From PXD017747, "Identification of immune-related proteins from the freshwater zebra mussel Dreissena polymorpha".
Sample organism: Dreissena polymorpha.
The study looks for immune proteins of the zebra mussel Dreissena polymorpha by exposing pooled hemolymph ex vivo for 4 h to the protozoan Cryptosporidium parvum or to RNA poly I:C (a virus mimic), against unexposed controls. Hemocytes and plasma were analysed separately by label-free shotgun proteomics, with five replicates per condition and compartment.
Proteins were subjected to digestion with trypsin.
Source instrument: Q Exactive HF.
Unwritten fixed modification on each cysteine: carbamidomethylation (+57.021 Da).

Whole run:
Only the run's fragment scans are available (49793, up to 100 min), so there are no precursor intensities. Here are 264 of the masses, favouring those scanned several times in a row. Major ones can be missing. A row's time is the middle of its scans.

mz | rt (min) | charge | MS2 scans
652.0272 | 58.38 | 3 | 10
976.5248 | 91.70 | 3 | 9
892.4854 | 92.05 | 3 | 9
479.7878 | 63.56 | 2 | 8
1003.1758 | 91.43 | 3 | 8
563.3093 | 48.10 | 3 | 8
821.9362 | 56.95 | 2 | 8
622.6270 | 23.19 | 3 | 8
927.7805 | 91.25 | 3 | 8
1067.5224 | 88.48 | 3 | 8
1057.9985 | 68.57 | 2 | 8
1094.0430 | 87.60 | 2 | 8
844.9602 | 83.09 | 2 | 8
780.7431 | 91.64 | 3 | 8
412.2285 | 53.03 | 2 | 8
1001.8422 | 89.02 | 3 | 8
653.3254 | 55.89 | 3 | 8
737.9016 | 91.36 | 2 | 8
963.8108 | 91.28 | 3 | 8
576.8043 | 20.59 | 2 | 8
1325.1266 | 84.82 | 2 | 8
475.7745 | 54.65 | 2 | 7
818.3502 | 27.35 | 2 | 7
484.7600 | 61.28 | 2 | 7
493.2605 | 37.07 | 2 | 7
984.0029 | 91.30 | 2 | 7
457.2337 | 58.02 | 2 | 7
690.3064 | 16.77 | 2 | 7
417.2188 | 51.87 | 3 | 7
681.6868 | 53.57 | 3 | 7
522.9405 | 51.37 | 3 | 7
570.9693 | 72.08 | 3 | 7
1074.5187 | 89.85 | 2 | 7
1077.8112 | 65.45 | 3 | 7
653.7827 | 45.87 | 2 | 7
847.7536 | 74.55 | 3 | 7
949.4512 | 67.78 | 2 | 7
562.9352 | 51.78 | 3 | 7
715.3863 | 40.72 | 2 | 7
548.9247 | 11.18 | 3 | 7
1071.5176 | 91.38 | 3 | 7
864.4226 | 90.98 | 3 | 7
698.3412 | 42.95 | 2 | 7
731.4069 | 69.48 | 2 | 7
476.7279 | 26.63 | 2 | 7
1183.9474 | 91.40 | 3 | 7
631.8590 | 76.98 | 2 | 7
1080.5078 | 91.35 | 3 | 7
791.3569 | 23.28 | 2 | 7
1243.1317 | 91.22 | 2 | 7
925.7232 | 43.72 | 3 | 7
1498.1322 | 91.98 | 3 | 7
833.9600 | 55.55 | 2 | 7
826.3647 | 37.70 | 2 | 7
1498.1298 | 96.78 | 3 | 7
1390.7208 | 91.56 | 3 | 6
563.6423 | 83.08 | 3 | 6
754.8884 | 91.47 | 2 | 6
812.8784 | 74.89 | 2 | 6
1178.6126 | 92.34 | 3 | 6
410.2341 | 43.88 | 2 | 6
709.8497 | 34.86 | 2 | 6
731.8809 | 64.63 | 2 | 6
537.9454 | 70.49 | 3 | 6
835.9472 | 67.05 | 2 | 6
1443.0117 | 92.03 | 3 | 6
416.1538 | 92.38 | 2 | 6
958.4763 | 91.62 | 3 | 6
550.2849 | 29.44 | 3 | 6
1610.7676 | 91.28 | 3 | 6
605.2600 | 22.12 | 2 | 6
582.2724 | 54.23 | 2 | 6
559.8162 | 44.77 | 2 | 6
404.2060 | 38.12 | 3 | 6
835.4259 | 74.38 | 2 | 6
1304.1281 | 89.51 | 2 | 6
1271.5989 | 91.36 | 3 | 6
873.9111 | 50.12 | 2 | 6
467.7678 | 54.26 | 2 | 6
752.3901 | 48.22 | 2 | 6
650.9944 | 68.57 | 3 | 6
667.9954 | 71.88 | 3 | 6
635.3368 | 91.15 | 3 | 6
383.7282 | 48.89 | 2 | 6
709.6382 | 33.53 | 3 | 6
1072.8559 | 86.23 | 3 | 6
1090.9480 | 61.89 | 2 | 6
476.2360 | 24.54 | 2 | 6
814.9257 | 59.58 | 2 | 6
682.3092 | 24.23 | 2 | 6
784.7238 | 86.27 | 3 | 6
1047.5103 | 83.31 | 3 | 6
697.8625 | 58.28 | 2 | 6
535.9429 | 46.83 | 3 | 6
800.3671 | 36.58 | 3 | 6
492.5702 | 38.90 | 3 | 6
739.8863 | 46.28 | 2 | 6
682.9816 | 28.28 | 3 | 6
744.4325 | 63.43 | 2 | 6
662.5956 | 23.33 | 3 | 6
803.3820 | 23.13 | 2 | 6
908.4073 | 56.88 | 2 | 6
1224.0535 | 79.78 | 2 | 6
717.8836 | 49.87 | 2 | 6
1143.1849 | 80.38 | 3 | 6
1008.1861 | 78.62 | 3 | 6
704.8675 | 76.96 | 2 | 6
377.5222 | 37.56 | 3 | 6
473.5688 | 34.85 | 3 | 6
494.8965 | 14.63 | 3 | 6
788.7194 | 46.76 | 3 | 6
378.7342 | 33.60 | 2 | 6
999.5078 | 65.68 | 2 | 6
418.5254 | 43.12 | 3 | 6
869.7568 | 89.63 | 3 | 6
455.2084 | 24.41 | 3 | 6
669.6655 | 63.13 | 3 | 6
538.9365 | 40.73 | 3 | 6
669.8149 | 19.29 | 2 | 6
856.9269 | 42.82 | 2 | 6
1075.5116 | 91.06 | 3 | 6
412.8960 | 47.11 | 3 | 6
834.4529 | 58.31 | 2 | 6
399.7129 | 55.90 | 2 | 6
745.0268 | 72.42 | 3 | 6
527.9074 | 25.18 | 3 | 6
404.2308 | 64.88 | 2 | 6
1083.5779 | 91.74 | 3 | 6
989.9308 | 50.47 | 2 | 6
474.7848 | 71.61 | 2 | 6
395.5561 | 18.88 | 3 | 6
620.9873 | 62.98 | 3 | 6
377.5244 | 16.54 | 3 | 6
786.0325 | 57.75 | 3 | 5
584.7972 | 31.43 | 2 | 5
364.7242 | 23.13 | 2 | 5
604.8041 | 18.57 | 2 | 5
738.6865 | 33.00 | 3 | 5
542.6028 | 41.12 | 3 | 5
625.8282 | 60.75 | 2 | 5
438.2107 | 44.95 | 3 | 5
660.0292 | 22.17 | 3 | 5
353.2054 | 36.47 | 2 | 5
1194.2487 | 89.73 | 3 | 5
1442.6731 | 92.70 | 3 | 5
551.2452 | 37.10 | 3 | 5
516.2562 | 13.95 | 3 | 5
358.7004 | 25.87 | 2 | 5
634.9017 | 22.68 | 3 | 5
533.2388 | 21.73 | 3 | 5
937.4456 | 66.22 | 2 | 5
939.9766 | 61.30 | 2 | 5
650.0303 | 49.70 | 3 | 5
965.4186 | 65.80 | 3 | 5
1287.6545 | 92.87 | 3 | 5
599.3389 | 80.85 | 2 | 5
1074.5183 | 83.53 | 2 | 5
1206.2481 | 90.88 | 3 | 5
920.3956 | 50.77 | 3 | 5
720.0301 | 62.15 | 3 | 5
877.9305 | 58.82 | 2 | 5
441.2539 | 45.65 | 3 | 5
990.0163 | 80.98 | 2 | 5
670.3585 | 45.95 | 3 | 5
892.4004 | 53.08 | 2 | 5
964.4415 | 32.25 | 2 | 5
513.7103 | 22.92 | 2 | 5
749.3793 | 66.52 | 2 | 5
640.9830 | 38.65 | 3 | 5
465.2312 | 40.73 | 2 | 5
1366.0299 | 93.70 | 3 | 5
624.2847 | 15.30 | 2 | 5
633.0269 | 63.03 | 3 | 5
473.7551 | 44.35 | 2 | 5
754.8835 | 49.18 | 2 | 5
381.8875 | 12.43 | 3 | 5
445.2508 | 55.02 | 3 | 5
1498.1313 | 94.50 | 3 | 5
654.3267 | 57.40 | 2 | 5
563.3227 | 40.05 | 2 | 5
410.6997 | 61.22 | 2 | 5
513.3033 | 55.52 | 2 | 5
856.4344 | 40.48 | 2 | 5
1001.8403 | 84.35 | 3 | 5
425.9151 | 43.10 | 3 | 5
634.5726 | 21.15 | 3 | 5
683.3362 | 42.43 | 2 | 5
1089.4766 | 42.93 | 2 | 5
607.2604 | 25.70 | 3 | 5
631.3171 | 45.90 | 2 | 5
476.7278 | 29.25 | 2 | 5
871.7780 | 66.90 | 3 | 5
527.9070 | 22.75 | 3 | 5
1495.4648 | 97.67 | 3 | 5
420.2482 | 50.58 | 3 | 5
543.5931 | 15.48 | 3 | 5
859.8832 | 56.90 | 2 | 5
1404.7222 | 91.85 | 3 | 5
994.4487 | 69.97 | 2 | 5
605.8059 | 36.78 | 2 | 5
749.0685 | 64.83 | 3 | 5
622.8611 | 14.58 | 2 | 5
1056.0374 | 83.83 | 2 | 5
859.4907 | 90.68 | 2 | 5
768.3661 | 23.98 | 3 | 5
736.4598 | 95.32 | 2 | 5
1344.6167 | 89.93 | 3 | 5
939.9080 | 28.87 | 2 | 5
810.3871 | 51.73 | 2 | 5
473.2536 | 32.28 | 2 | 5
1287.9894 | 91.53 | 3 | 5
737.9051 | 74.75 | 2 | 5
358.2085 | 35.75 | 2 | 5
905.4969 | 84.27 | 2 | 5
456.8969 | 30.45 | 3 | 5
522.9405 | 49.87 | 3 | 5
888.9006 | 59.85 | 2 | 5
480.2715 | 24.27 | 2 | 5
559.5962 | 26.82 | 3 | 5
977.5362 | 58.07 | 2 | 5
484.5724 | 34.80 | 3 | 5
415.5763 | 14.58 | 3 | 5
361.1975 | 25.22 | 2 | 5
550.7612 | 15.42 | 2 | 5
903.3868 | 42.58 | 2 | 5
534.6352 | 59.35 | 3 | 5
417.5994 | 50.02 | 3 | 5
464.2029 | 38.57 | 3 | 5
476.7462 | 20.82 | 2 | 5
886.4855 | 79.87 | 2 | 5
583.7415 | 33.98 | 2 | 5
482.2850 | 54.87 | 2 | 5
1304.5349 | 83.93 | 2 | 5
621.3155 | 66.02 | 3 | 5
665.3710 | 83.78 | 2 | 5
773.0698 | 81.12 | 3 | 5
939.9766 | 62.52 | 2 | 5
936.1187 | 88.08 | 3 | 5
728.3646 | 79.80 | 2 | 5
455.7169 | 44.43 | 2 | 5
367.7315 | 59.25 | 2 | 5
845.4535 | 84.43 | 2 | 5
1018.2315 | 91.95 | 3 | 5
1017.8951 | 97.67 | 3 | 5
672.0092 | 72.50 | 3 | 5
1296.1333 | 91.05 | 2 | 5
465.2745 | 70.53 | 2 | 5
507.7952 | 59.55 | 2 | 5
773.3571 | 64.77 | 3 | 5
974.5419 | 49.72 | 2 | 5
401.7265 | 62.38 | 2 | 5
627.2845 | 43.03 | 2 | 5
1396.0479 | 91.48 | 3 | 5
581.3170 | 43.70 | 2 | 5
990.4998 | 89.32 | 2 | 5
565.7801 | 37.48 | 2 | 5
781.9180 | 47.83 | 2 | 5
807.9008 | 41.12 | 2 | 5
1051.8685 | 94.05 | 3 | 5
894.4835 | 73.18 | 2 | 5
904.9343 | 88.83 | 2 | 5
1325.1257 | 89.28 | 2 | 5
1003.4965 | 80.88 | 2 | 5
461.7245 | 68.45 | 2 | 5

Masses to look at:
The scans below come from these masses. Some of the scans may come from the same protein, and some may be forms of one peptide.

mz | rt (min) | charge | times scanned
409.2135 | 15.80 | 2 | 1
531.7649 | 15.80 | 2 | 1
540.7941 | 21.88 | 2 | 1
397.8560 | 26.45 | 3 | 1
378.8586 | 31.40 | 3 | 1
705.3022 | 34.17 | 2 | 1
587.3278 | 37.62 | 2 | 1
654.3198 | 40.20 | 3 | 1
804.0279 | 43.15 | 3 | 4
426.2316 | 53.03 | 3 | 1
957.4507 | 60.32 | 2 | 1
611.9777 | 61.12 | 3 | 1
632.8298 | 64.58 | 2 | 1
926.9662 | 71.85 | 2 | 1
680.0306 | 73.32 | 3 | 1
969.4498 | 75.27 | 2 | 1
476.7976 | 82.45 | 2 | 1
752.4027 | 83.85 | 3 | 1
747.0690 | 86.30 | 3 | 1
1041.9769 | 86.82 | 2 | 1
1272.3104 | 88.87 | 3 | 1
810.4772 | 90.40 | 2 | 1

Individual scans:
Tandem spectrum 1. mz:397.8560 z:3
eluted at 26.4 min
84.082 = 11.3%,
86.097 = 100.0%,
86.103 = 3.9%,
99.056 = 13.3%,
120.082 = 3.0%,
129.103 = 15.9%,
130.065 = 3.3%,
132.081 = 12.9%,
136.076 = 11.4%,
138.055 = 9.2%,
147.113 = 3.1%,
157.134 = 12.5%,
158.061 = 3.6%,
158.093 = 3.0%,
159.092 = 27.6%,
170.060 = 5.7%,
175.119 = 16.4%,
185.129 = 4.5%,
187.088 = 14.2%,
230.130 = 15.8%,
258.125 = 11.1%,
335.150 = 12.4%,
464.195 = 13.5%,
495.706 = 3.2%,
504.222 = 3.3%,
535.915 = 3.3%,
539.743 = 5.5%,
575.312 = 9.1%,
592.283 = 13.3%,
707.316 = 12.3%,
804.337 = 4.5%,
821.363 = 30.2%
Peak assignments: 84.082 immonium K-NH3 | 86.097 immonium L/I | 157.134 a2 | 158.093 y1-NH3 | 159.092 immonium W | 175.119 y1 | 185.129 b2 | 230.130 AW-CO internal | 258.125 AW internal | 335.150 y2 | 464.195 y3 | 495.706 y7-NH3^2 | 504.222 y7^2 | 539.743 y8^2 | 592.283 y4 | 707.316 y5 | 804.337 y6-NH3 | 821.363 y6
Call: IAWNDKECR
ID confidence: 99%
Source protein: Propionyl-CoA carboxylase alpha chain, mitochondrial (DPMN_138067, A0A9D4JEA1)

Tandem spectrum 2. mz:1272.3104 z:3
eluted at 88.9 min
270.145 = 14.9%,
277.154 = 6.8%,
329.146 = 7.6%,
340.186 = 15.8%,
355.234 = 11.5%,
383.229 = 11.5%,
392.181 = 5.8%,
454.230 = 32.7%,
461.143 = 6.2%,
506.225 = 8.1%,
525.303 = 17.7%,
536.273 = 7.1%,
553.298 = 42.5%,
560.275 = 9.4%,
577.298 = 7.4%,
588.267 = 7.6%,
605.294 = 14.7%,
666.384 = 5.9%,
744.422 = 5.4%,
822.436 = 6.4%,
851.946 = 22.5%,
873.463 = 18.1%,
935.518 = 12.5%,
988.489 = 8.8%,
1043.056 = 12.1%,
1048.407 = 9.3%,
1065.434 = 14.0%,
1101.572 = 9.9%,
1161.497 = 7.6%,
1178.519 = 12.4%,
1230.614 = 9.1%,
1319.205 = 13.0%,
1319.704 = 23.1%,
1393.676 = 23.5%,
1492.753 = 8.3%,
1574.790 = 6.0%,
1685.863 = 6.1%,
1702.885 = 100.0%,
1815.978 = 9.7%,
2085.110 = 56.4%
Peak assignments: 270.145 PTA internal | 277.154 b2 | 329.146 DNV internal | 340.186 EIP internal | 383.229 PTAI internal | 392.181 b3 | 454.230 PELN internal | 506.225 b4 | 553.298 PELNV internal | 577.298 a5 | 588.267 b5-NH3 | 605.294 b5 | 744.422 y6 | 851.946 y14^2 | 873.463 y7 | 988.489 y8 | 1043.056 y18^2 | 1048.407 b9-NH3 | 1065.434 b9 | 1101.572 y9 | 1161.497 b10-NH3 | 1178.519 b10 | 1230.614 y10 | 1319.205 y23^2 | 1319.704 y23^2 13C | 1393.676 y11 | 1492.753 y12 | 1685.863 y14-NH3 | 1702.885 y14 | 1815.978 y15 | 2085.110 y18
Call: YLDNVSDEEIPELNVPTAIPLVYELDENMRPVK
ID confidence: 99%
Source protein: Phosphoglycerate mutase (DPMN_164016, A0A9D4ESX3)

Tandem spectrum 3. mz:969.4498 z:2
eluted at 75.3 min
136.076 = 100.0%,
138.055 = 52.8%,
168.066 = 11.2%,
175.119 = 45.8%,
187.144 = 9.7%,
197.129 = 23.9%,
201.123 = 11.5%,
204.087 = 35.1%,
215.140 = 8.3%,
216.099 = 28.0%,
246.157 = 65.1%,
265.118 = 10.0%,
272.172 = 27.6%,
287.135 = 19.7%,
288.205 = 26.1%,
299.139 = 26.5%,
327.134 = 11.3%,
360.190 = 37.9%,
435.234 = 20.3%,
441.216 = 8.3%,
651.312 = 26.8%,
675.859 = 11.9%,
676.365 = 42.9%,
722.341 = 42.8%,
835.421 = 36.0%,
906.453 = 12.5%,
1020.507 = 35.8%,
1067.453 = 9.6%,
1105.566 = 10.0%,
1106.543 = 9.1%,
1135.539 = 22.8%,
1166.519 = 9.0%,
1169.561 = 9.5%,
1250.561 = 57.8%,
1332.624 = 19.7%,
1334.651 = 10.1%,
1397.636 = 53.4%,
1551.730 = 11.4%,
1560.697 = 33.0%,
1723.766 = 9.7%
Peak assignments: 136.076 immonium Y | 175.119 y1 | 187.144 a2 | 197.129 b2-H2O | 215.140 b2 | 265.118 TY internal | 272.172 y2 | 299.139 YY-CO internal | 327.134 YY internal | 360.190 b3-H2O | 435.234 y3 | 651.312 y5 | 722.341 y6 | 835.421 y7 | 906.453 y8 | 1020.507 y9 | 1135.539 y10 | 1250.561 y11 | 1397.636 y12 | 1560.697 y13 | 1723.766 y14
Call: ITYYFDDNALASEYPR
ID confidence: 99%
Source protein: Uncharacterized protein (DPMN_000400, A0A9D4RPW4)

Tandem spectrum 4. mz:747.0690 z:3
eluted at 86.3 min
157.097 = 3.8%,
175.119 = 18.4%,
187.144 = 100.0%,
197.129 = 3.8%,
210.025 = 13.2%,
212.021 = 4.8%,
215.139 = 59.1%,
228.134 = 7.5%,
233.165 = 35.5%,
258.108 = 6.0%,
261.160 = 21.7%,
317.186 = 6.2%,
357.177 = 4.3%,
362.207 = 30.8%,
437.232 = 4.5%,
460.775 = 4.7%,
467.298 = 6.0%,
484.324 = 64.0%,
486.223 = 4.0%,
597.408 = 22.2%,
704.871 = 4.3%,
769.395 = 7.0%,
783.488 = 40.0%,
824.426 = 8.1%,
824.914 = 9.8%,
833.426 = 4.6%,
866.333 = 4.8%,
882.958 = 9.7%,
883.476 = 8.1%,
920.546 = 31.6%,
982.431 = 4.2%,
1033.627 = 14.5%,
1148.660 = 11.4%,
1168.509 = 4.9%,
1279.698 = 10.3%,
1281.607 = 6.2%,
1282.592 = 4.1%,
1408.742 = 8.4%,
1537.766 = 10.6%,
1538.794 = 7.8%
Peak assignments: 175.119 y1 | 187.144 a2 | 197.129 b2-H2O | 215.139 b2 | 228.134 VQ internal | 233.165 LF-CO internal | 258.108 QE internal | 261.160 LF internal | 357.177 VQE internal | 362.207 b3 | 437.232 LHW internal | 460.775 y7^2 | 467.298 y4-NH3 | 484.324 y4 | 486.223 VQEE internal | 597.408 y5 | 704.871 y11^2 | 769.395 y12^2 | 783.488 y6 | 824.426 y13-H2O^2 | 824.914 y13-NH3^2 | 833.426 y13^2 | 882.958 y14^2 | 920.546 y7 | 1033.627 y8 | 1148.660 y9 | 1279.698 y10 | 1408.742 y11
Call: TLFIVQEEMDLHWIPVIR
ID confidence: 99%
Source protein: Phosphoglycerate mutase (DPMN_164016, A0A9D4ESX3)

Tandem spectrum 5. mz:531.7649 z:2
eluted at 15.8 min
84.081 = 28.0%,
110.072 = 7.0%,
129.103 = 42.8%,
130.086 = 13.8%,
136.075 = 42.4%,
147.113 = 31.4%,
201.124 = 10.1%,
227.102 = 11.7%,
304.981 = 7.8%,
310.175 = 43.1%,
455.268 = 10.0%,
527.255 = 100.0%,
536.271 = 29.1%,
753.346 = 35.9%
Peak assignments: 84.081 immonium K-NH3 | 129.103 y1-H2O | 130.086 y1-NH3 | 136.075 immonium Y | 147.113 y1 | 227.102 PE internal | 310.175 y2 | 527.255 b5 | 536.271 y4 | 753.346 b7
Call: RGPTDPEYK
ID confidence: 85%
Source protein: Mannosylglycerate hydrolase MGH1-like glycoside hydrolase domain-containing protein (DPMN_008827, A0A9D4MVV2)

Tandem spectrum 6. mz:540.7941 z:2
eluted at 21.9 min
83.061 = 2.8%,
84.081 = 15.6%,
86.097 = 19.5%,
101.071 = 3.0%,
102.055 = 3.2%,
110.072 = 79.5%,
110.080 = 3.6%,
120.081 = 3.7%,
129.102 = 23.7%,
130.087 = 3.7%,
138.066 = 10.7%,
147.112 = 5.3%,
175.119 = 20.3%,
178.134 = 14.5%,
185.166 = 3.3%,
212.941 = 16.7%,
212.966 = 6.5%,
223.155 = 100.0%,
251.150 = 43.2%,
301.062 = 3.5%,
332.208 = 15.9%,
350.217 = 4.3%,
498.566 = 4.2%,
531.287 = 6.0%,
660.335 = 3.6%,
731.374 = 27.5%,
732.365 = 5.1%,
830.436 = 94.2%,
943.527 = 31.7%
Peak assignments: 86.097 immonium L/I | 101.071 immonium Q | 102.055 immonium E | 110.072 immonium H | 175.119 y1 | 223.155 a2 | 251.150 b2 | 332.208 b3-H2O | 350.217 b3 | 531.287 y4 | 660.335 y5 | 731.374 y6 | 830.436 y7 | 943.527 y8
Call: HIVAEVQER
ID confidence: 99%
Source protein: von Willebrand factor A domain-containing protein 5A-like (DPMN_108447, A0A9D4K8V2)

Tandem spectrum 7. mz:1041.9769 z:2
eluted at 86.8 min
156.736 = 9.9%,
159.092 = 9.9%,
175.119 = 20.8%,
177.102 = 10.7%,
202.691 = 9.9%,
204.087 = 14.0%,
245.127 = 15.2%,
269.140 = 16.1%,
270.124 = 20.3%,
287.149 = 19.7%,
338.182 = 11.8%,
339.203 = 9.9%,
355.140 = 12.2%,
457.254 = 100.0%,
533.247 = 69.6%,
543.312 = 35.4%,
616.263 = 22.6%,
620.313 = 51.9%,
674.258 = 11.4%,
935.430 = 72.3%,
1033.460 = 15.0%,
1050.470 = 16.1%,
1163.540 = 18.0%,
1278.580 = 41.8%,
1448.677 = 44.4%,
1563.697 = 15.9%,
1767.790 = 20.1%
Peak assignments: 159.092 immonium W | 175.119 y1 | 287.149 a2 | 355.140 b3-NH3 | 457.254 y4 | 616.263 b5-H2O | 620.313 y5 | 674.258 b6-NH3 | 935.430 y7 | 1050.470 y8 | 1163.540 y9 | 1278.580 y10 | 1448.677 y12 | 1563.697 y13 | 1767.790 y15
Call: QWGFDGLDLDWEYPANR as its M+1 isotope
ID confidence: 99%
Source protein: Chitinase (DPMN_026058, A0A9D4LRT9)

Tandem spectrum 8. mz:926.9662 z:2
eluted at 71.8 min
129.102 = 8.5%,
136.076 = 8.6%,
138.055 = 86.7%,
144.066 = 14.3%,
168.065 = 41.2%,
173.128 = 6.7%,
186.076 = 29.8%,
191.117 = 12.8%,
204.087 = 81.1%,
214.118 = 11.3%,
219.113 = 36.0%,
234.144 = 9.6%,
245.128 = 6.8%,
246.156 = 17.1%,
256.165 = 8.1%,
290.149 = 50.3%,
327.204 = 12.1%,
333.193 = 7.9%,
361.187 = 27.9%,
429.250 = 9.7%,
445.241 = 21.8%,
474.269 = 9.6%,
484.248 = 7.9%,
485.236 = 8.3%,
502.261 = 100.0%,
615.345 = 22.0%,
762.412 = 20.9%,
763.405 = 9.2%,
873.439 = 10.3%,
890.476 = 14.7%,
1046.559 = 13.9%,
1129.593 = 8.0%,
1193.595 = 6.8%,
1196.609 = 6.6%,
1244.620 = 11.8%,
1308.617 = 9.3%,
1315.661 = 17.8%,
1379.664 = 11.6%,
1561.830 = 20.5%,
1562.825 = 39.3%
Peak assignments: 129.102 y1-H2O | 191.117 a2 | 214.118 AAA internal | 219.113 b2 | 234.144 y2 | 256.165 AAL internal | 290.149 b3 | 327.204 AAAL internal | 333.193 a4 | 361.187 b4 | 445.241 y4 | 474.269 b5 | 484.248 y5-H2O | 485.236 y5-NH3 | 502.261 y5 | 615.345 y6 | 762.412 y7 | 873.439 y8-NH3 | 890.476 y8 | 1046.559 y10 | 1129.593 y11-CH4SO | 1193.595 y11 | 1244.620 y12-CH4SO | 1308.617 y12 | 1315.661 y13-CH4SO | 1379.664 y13
Call: FAAALADM[Oxidation]GVQFIGPNSK
ID confidence: 99%
Source protein: Propionyl-CoA carboxylase alpha chain, mitochondrial (DPMN_138067, A0A9D4JEA1)

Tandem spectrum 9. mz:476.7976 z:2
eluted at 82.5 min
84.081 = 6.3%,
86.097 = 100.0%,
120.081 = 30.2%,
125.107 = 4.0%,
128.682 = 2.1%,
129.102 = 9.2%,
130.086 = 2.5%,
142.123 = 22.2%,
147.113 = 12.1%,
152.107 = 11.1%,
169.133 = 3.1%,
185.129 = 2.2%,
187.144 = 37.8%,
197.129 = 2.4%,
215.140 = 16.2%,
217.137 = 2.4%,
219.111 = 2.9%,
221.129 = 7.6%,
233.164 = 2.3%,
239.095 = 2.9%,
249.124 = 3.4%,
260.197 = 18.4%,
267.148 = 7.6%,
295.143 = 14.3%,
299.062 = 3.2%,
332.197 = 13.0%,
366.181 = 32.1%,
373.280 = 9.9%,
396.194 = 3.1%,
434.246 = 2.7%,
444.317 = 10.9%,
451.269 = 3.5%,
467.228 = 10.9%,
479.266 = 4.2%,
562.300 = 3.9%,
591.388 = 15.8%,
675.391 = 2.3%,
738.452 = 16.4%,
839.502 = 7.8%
Peak assignments: 84.081 immonium K-NH3 | 86.097 immonium L/I | 120.081 immonium F | 129.102 y1-H2O | 130.086 y1-NH3 | 147.113 y1 | 185.129 AL internal | 187.144 a2 | 197.129 b2-H2O | 215.140 b2 | 219.111 FA internal | 221.129 TF-CO internal | 249.124 TF internal | 260.197 y2 | 267.148 FF-CO internal | 295.143 FF internal | 332.197 FAL internal | 366.181 FFA internal | 373.280 y3 | 396.194 TFF internal | 444.317 y4 | 467.228 TFFA internal | 479.266 FFAL internal | 562.300 b5-H2O | 591.388 y5 | 675.391 b6-H2O | 738.452 y6 | 839.502 y7
Call: LTFFALLK
ID confidence: 99%
Source protein: von Willebrand factor A domain-containing protein 5A-like (DPMN_108447, A0A9D4K8V2)

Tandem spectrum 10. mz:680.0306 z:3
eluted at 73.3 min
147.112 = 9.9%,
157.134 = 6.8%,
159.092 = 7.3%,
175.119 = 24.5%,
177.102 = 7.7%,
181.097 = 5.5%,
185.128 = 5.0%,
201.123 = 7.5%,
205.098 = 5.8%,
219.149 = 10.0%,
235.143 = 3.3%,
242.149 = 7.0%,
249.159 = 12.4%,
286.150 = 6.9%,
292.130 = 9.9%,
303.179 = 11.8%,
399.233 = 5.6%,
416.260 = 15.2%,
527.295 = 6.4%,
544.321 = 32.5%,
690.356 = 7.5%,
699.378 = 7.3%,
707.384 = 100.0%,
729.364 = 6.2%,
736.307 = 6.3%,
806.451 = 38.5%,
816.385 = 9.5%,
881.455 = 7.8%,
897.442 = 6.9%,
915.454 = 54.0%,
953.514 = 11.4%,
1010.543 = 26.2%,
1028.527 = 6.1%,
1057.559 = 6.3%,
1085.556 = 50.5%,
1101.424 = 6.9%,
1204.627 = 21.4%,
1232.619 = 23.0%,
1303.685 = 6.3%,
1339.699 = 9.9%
Peak assignments: 159.092 immonium W | 175.119 y1 | 177.102 GF-CO internal | 201.123 VT internal | 205.098 GF internal | 242.149 QL internal | 286.150 y2-NH3 | 292.130 YQ internal | 303.179 y2 | 399.233 y3-NH3 | 416.260 y3 | 527.295 y4-NH3 | 544.321 y4 | 690.356 y5-NH3 | 699.378 b6 | 707.384 y5 | 806.451 y6 | 897.442 b8-H2O | 915.454 b8 | 953.514 y7 | 1010.543 y8 | 1028.527 b9 | 1057.559 a10 | 1085.556 b10 | 1204.627 a11 | 1232.619 b11 | 1339.699 y11
Call: VSNWIVTDLGFVYQLQR
ID confidence: 75%

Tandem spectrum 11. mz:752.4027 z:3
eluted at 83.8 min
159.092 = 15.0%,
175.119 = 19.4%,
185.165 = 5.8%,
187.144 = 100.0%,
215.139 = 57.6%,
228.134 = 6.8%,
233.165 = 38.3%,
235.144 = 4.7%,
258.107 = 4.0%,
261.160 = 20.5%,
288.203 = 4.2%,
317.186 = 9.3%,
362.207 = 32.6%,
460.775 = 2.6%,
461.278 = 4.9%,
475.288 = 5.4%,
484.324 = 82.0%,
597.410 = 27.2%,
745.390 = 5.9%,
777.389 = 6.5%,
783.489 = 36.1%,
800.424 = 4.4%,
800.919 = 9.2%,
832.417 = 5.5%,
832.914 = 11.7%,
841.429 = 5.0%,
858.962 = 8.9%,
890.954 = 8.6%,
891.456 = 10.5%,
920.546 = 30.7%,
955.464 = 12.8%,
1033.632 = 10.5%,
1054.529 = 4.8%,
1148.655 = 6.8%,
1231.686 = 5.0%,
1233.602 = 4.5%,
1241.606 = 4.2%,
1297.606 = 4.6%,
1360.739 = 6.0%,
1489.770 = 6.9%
Against scan 4, the neutral mass is about 16.00 Da heavier. Shared peaks include scan 4's y1, y4, y5, y6, y7, y7^2, y8 and y9. Shifted by that mass, divided by the ion's charge: scan 4's y12^2 to 777.389, y13^2 to 841.429, y14^2 to 890.954.
Peak assignments: 159.092 immonium W | 175.119 y1 | 187.144 a2 | 215.139 b2 | 228.134 VQ internal | 233.165 LF-CO internal | 258.107 QE internal | 261.160 LF internal | 288.203 y2 | 362.207 b3 | 460.775 y7^2 | 475.288 b4 | 484.324 y4 | 597.410 y5 | 745.390 y12-CH4SO^2 | 777.389 y12^2 | 783.489 y6 | 832.417 y13-H2O^2 | 832.914 y13-NH3^2 | 841.429 y13^2 | 858.962 y14-CH4SO^2 | 890.954 y14^2 | 891.456 y14^2 13C | 920.546 y7 | 1033.632 y8 | 1148.655 y9 | 1360.739 y11-CH4SO
Call: TLFIVQEEM[Oxidation]DLHWIPVIR
ID confidence: 99%
Source protein: Phosphoglycerate mutase (DPMN_164016, A0A9D4ESX3)

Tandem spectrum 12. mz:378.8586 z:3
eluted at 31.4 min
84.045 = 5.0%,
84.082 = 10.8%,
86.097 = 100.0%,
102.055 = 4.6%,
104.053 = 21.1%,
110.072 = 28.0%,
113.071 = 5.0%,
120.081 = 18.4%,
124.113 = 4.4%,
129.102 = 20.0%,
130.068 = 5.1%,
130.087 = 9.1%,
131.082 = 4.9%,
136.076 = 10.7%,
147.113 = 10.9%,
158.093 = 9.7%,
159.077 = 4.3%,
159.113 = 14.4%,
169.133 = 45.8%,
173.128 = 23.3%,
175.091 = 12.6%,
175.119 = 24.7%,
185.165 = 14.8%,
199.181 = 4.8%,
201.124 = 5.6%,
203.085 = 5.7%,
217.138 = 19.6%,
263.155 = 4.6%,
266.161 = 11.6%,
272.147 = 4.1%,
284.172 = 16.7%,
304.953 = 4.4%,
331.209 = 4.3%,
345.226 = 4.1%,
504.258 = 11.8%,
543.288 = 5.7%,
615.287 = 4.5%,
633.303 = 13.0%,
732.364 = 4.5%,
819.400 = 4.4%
Peak assignments: 84.045 immonium E-H2O | 84.082 immonium K-NH3 | 86.097 immonium L/I | 102.055 immonium E | 104.053 immonium M | 110.072 immonium H | 129.102 y1-H2O | 130.087 y1-NH3 | 131.082 AS-CO internal | 136.076 immonium Y | 147.113 y1 | 159.077 AS internal | 175.091 MA-CO internal | 203.085 MA internal | 217.138 a2 | 266.161 y2-H2O | 284.172 y2 | 504.258 y4 | 615.287 y5-H2O | 633.303 y5 | 732.364 y6 | 819.400 y7
Call: LMASVEGYHK
ID confidence: 98%
Source protein: von Willebrand factor A domain-containing protein 5A-like (DPMN_108447, A0A9D4K8V2)

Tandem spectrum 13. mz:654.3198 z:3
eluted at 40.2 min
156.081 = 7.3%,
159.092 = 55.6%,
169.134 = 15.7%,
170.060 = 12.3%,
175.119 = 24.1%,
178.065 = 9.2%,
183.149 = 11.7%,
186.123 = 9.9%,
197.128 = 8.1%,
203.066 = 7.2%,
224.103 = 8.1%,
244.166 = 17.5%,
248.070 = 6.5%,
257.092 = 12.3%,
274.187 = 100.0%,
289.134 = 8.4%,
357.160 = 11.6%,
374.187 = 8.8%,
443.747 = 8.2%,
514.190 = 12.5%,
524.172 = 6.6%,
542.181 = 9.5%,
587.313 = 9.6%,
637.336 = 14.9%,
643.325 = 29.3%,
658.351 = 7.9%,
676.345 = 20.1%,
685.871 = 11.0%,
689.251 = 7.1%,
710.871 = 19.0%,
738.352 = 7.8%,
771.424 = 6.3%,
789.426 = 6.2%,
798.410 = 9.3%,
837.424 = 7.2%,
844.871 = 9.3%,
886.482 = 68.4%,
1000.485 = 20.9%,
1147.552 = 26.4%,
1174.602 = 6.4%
Peak assignments: 159.092 immonium W | 289.134 y5^2 | 676.345 y6 | 710.871 y12^2
Call: DWTHLFNRDVVSMPDK as its M+1 isotope
ID confidence: 50%
Source protein: a variant or close relative of Mannosylglycerate hydrolase MGH1-like glycoside hydrolase domain-containing protein (DPMN_008827, A0A9D4MVV2), if the peptide is right

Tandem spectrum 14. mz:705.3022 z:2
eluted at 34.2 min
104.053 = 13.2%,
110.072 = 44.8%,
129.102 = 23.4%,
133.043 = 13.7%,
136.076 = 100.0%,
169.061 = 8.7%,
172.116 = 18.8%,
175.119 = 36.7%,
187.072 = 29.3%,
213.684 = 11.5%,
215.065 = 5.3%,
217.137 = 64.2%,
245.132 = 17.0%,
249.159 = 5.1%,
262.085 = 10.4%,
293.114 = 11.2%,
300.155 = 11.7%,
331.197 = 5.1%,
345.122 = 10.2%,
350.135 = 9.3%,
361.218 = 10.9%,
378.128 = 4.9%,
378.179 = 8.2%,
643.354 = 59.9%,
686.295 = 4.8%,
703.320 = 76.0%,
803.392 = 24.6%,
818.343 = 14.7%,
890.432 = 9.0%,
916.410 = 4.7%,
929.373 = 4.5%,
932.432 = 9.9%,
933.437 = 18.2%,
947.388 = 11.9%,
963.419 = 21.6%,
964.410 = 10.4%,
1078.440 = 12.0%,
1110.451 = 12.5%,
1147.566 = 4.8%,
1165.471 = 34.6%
Peak assignments: 129.102 y1-H2O | 133.043 immonium C(cam) | 136.076 immonium Y | 169.061 b2-H2O | 187.072 b2 | 300.155 b3 | 378.179 y3 | 686.295 y6-NH3 | 703.320 y6 | 818.343 y7 | 929.373 y8-H2O | 947.388 y8 | 1110.451 y9
Call: EGLYEDPNNCAK
ID confidence: 99%
Source protein: Chitinase (DPMN_026058, A0A9D4LRT9)

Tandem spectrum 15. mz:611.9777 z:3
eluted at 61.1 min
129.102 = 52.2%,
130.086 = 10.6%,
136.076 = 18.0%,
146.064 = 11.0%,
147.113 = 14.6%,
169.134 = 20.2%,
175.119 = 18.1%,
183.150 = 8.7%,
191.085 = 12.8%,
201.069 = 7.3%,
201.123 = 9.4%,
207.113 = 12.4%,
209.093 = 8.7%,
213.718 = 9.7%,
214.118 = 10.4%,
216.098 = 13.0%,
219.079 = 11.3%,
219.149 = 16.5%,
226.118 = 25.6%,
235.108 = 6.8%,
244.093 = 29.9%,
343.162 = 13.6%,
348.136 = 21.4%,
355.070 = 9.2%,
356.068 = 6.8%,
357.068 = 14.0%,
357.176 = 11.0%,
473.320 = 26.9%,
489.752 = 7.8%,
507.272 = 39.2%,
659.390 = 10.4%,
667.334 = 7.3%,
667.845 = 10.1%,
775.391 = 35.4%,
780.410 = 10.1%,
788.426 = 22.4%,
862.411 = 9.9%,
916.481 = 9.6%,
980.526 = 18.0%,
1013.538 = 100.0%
Peak assignments: 175.119 y1 | 191.085 a2 | 201.069 b2-H2O | 219.079 b2 | 244.093 ADG internal | 343.162 VNE internal | 348.136 b3-H2O | 357.176 NEL internal | 473.320 y4 | 507.272 y9^2 | 788.426 y7 | 916.481 y8 | 1013.538 y9
Call: MSFVNELPQEADGKLR
ID confidence: 90%
Source protein: von Willebrand factor A domain-containing protein 5A-like (DPMN_108447, A0A9D4K8V2)

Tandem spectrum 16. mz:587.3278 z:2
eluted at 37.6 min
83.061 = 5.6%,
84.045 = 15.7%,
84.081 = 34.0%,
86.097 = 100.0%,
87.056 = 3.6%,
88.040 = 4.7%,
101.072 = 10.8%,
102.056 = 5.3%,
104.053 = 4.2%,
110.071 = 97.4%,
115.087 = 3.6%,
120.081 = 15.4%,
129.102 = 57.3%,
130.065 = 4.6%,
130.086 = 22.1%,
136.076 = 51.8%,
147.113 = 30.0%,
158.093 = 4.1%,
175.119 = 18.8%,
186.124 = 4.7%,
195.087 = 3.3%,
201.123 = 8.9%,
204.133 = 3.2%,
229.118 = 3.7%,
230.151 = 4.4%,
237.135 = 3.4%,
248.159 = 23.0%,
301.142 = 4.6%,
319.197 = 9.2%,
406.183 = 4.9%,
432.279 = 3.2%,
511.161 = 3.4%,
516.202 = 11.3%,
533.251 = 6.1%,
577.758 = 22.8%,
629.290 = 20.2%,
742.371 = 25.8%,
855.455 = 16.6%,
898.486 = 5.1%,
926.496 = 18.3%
Peak assignments: 84.045 immonium E-H2O | 84.081 immonium K-NH3 | 86.097 immonium L/I | 88.040 immonium D | 102.056 a1 | 129.102 y1-H2O | 130.086 y1-NH3 | 147.113 y1 | 201.123 DI-CO internal | 229.118 DI internal | 230.151 y2-H2O | 248.159 y2 | 319.197 y3 | 432.279 y4 | 516.202 b4 | 629.290 b5 | 742.371 b6 | 855.455 b7 | 926.496 b8
Call: ERDDIILATK
ID confidence: 99%
Source protein: NADP-dependent oxidoreductase domain-containing protein (DPMN_070776, A0A9D4BVX2)

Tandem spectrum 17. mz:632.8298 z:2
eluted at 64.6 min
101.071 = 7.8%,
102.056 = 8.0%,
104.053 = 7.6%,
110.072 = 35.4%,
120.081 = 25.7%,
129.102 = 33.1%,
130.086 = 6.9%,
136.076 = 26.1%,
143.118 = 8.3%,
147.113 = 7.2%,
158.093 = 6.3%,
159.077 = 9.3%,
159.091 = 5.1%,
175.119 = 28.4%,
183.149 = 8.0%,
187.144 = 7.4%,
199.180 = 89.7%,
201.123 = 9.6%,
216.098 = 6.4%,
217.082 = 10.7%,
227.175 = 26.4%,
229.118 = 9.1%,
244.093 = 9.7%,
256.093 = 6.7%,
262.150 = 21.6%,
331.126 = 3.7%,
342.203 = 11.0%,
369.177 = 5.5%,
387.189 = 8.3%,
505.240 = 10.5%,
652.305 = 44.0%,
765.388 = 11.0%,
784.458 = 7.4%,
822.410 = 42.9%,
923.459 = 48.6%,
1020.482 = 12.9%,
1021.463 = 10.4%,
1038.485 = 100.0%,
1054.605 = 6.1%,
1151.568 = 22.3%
Peak assignments: 102.056 immonium E | 120.081 immonium F | 158.093 y1-NH3 | 159.077 TG internal | 175.119 y1 | 199.180 a2 | 201.123 LD-CO internal | 216.098 NE-CO internal | 217.082 DT internal | 227.175 b2 | 229.118 LD internal | 244.093 NE internal | 262.150 y2 | 331.126 NES internal | 342.203 b3 | 387.189 LDTG internal | 505.240 y4 | 652.305 y5 | 765.388 y6 | 822.410 y7 | 923.459 y8 | 1020.482 y9-H2O | 1021.463 y9-NH3 | 1038.485 y9 | 1151.568 y10
Call: ILDTGIFNESR
ID confidence: 99%
Source protein: Mannosylglycerate hydrolase MGH1-like glycoside hydrolase domain-containing protein (DPMN_008827, A0A9D4MVV2)

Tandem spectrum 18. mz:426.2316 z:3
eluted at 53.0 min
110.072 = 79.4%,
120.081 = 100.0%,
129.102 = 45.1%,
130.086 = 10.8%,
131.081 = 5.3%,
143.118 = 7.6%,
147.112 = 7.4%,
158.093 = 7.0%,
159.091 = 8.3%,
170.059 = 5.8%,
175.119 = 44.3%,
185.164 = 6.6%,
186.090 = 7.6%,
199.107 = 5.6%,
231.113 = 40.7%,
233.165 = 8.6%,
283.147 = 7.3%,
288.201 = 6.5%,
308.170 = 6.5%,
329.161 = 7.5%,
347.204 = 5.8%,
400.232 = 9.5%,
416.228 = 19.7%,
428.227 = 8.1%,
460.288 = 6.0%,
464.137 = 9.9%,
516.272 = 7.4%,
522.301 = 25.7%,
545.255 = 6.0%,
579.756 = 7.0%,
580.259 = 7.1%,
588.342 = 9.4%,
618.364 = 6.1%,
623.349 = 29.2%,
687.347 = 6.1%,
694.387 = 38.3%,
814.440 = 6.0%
Peak assignments: 110.072 immonium H | 120.081 immonium F | 158.093 y1-NH3 | 175.119 y1 | 283.147 b5-H2O^2 | 288.201 y2 | 308.170 AVH internal | 329.161 b3-H2O | 416.228 y7^2 | 428.227 b4-H2O | 522.301 y4 | 623.349 y5 | 694.387 y6
Call: QFAVHATSFLR
ID confidence: 99%
Source protein: Chitinase (DPMN_026058, A0A9D4LRT9)

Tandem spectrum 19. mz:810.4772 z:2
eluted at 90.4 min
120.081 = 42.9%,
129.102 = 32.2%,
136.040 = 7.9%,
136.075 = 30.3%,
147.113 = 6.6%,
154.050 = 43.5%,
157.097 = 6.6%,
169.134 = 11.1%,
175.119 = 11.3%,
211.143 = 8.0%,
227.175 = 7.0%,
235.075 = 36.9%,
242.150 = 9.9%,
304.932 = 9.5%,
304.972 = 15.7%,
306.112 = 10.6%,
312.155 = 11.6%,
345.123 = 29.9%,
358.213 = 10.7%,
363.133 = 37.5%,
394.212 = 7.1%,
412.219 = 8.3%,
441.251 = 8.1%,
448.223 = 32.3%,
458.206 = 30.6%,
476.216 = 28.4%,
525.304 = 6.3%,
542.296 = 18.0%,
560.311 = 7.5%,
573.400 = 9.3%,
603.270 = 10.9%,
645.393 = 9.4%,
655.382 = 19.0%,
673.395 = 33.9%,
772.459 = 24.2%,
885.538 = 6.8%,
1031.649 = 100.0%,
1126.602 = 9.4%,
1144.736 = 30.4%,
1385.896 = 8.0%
Peak assignments: 120.081 immonium F | 129.102 y1-H2O | 147.113 y1 | 211.143 IP internal | 227.175 LI internal | 235.075 b2 | 242.150 AGL internal | 306.112 b3 | 345.123 b4-H2O | 358.213 PLF internal | 363.133 b4 | 412.219 b5-CH4SO | 448.223 a5 | 458.206 b5-H2O | 476.216 b5 | 525.304 b6-CH4SO | 560.311 PLFTT internal | 573.400 y5 | 673.395 PLFTTL internal | 1031.649 y9 | 1144.736 y10
Call: SM[Oxidation]AGLIPLFTTLVLK
ID confidence: 99%
Source protein: Mannosylglycerate hydrolase MGH1-like glycoside hydrolase domain-containing protein (DPMN_008827, A0A9D4MVV2)

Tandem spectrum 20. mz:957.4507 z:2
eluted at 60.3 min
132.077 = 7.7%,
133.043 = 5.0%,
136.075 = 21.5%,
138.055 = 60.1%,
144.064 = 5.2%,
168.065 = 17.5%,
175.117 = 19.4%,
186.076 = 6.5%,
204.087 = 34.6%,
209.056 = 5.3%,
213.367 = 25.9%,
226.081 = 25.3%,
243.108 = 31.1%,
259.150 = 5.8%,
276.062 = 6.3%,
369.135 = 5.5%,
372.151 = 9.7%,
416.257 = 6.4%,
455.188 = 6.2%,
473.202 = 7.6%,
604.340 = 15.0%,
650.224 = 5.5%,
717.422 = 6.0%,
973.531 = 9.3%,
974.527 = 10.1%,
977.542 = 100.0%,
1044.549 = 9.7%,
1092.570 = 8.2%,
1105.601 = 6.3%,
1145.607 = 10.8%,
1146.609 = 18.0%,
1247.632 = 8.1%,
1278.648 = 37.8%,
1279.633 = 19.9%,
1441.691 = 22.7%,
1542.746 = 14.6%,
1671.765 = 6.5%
Peak assignments: 136.075 immonium Y | 175.117 y1 | 226.081 b2-NH3 | 243.108 b2 | 372.151 b3 | 455.188 b4-H2O | 473.202 b4 | 604.340 y6 | 717.422 y7 | 977.542 y9 | 1092.570 y10 | 1278.648 y12 | 1441.691 y13 | 1542.746 y14 | 1671.765 y15
Call: NQETYGEDPYLSGTLAR
ID confidence: 99%
Source protein: Fibronectin type III-like domain-containing protein (DPMN_042668, A0A9D4D0X4)

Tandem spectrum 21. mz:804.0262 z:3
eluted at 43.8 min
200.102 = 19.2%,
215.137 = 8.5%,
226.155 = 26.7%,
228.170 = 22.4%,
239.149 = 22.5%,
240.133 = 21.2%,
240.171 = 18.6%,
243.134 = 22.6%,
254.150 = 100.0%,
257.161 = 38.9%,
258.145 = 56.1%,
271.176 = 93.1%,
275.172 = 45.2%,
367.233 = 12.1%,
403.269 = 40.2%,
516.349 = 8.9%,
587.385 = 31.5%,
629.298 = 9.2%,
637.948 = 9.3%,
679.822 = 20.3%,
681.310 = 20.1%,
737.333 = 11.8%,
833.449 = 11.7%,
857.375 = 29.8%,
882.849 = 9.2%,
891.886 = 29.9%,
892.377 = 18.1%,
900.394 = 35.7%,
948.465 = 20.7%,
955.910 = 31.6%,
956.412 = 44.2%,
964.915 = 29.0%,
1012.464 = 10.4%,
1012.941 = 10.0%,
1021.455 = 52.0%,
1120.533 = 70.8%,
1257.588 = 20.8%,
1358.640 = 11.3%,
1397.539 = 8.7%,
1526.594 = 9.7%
Peak assignments: no assignments
Call: unknown

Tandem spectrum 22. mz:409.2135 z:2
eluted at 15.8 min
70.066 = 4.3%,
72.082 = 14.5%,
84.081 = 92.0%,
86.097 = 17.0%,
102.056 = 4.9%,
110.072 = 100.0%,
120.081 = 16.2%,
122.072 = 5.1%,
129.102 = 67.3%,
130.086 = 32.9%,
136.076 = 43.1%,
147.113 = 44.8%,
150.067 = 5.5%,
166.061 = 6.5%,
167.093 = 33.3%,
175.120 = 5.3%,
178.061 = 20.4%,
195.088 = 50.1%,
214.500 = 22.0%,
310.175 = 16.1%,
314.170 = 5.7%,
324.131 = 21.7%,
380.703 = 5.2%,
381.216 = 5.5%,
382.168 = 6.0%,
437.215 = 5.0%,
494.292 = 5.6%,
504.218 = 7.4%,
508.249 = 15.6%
Peak assignments: 84.081 immonium K-NH3 | 86.097 immonium L/I | 102.056 immonium E | 110.072 immonium H | 129.102 y1-H2O | 130.086 y1-NH3 | 136.076 immonium Y | 147.113 y1 | 167.093 a2 | 195.088 b2 | 310.175 y2 | 314.170 ELA internal | 324.131 b3 | 380.703 y6^2 | 381.216 y3 | 437.215 b4 | 494.292 y4 | 508.249 b5
Call: GHELAYK
ID confidence: 99%
Source protein: Propionyl-CoA carboxylase alpha chain, mitochondrial (DPMN_138067, A0A9D4JEA1)

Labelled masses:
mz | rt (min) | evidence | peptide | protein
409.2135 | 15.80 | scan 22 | GHELAYK | Propionyl-CoA carboxylase alpha chain, mitochondrial (A0A9D4JEA1)
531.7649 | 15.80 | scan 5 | RGPTDPEYK | Mannosylglycerate hydrolase MGH1-like glycoside hydrolase domain-containing protein (A0A9D4MVV2)
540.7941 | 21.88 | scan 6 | HIVAEVQER | von Willebrand factor A domain-containing protein 5A-like (A0A9D4K8V2)
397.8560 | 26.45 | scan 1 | IAWNDKECR | Propionyl-CoA carboxylase alpha chain, mitochondrial (A0A9D4JEA1)
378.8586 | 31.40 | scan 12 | LMASVEGYHK | von Willebrand factor A domain-containing protein 5A-like (A0A9D4K8V2)
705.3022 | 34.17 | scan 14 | EGLYEDPNNCAK | Chitinase (A0A9D4LRT9)
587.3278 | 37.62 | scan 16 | ERDDIILATK | NADP-dependent oxidoreductase domain-containing protein (A0A9D4BVX2)
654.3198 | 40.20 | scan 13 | DWTHLFNRDVVSMPDK as its M+1 isotope (uncertain) | a variant or close relative of Mannosylglycerate hydrolase MGH1-like glycoside hydrolase domain-containing protein (A0A9D4MVV2), if the peptide is right
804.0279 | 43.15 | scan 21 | unknown | -
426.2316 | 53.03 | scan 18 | QFAVHATSFLR | Chitinase (A0A9D4LRT9)
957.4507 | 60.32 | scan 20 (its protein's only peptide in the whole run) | NQETYGEDPYLSGTLAR | Fibronectin type III-like domain-containing protein (A0A9D4D0X4) (rests on one peptide)
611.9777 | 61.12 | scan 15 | MSFVNELPQEADGKLR | von Willebrand factor A domain-containing protein 5A-like (A0A9D4K8V2)
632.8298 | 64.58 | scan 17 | ILDTGIFNESR | Mannosylglycerate hydrolase MGH1-like glycoside hydrolase domain-containing protein (A0A9D4MVV2)
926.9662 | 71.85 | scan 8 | FAAALADM[Oxidation]GVQFIGPNSK | Propionyl-CoA carboxylase alpha chain, mitochondrial (A0A9D4JEA1)
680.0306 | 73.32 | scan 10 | VSNWIVTDLGFVYQLQR (uncertain) | -
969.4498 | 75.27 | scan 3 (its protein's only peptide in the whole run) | ITYYFDDNALASEYPR | Uncharacterized protein (A0A9D4RPW4) (rests on one peptide)
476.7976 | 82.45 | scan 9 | LTFFALLK | von Willebrand factor A domain-containing protein 5A-like (A0A9D4K8V2)
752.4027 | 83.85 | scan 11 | TLFIVQEEM[Oxidation]DLHWIPVIR | Phosphoglycerate mutase (A0A9D4ESX3)
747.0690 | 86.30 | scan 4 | TLFIVQEEMDLHWIPVIR | Phosphoglycerate mutase (A0A9D4ESX3)
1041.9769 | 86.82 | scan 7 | QWGFDGLDLDWEYPANR as its M+1 isotope | Chitinase (A0A9D4LRT9)
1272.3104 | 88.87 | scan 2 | YLDNVSDEEIPELNVPTAIPLVYELDENMRPVK | Phosphoglycerate mutase (A0A9D4ESX3)
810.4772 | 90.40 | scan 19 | SM[Oxidation]AGLIPLFTTLVLK | Mannosylglycerate hydrolase MGH1-like glycoside hydrolase domain-containing protein (A0A9D4MVV2)

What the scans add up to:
- Scans 1, 8 and 22: 3 peptides of Propionyl-CoA carboxylase alpha chain, mitochondrial (DPMN_138067, A0A9D4JEA1). These scans cover residues 123-140, 202-210 and 350-356 of its 699 residues.
- Scans 2, 4 and 11: 2 peptides of Phosphoglycerate mutase (DPMN_164016, A0A9D4ESX3). These scans cover residues 67-84 and 195-227 of its 251 residues.
- Scans 5, 17 and 19: 3 peptides of Mannosylglycerate hydrolase MGH1-like glycoside hydrolase domain-containing protein (DPMN_008827, A0A9D4MVV2). These scans cover residues 146-165 and 684-698 of its 929 residues. Scan 13 may belong here too.
- Scans 6, 9, 12 and 15: 4 peptides of von Willebrand factor A domain-containing protein 5A-like (DPMN_108447, A0A9D4K8V2). These scans cover residues 84-92, 139-154, 192-201 and 494-501 of its 675 residues.
- Scans 7, 14 and 18: 3 peptides of Chitinase (DPMN_026058, A0A9D4LRT9). These scans cover residues 116-143 and 618-629 of its 668 residues.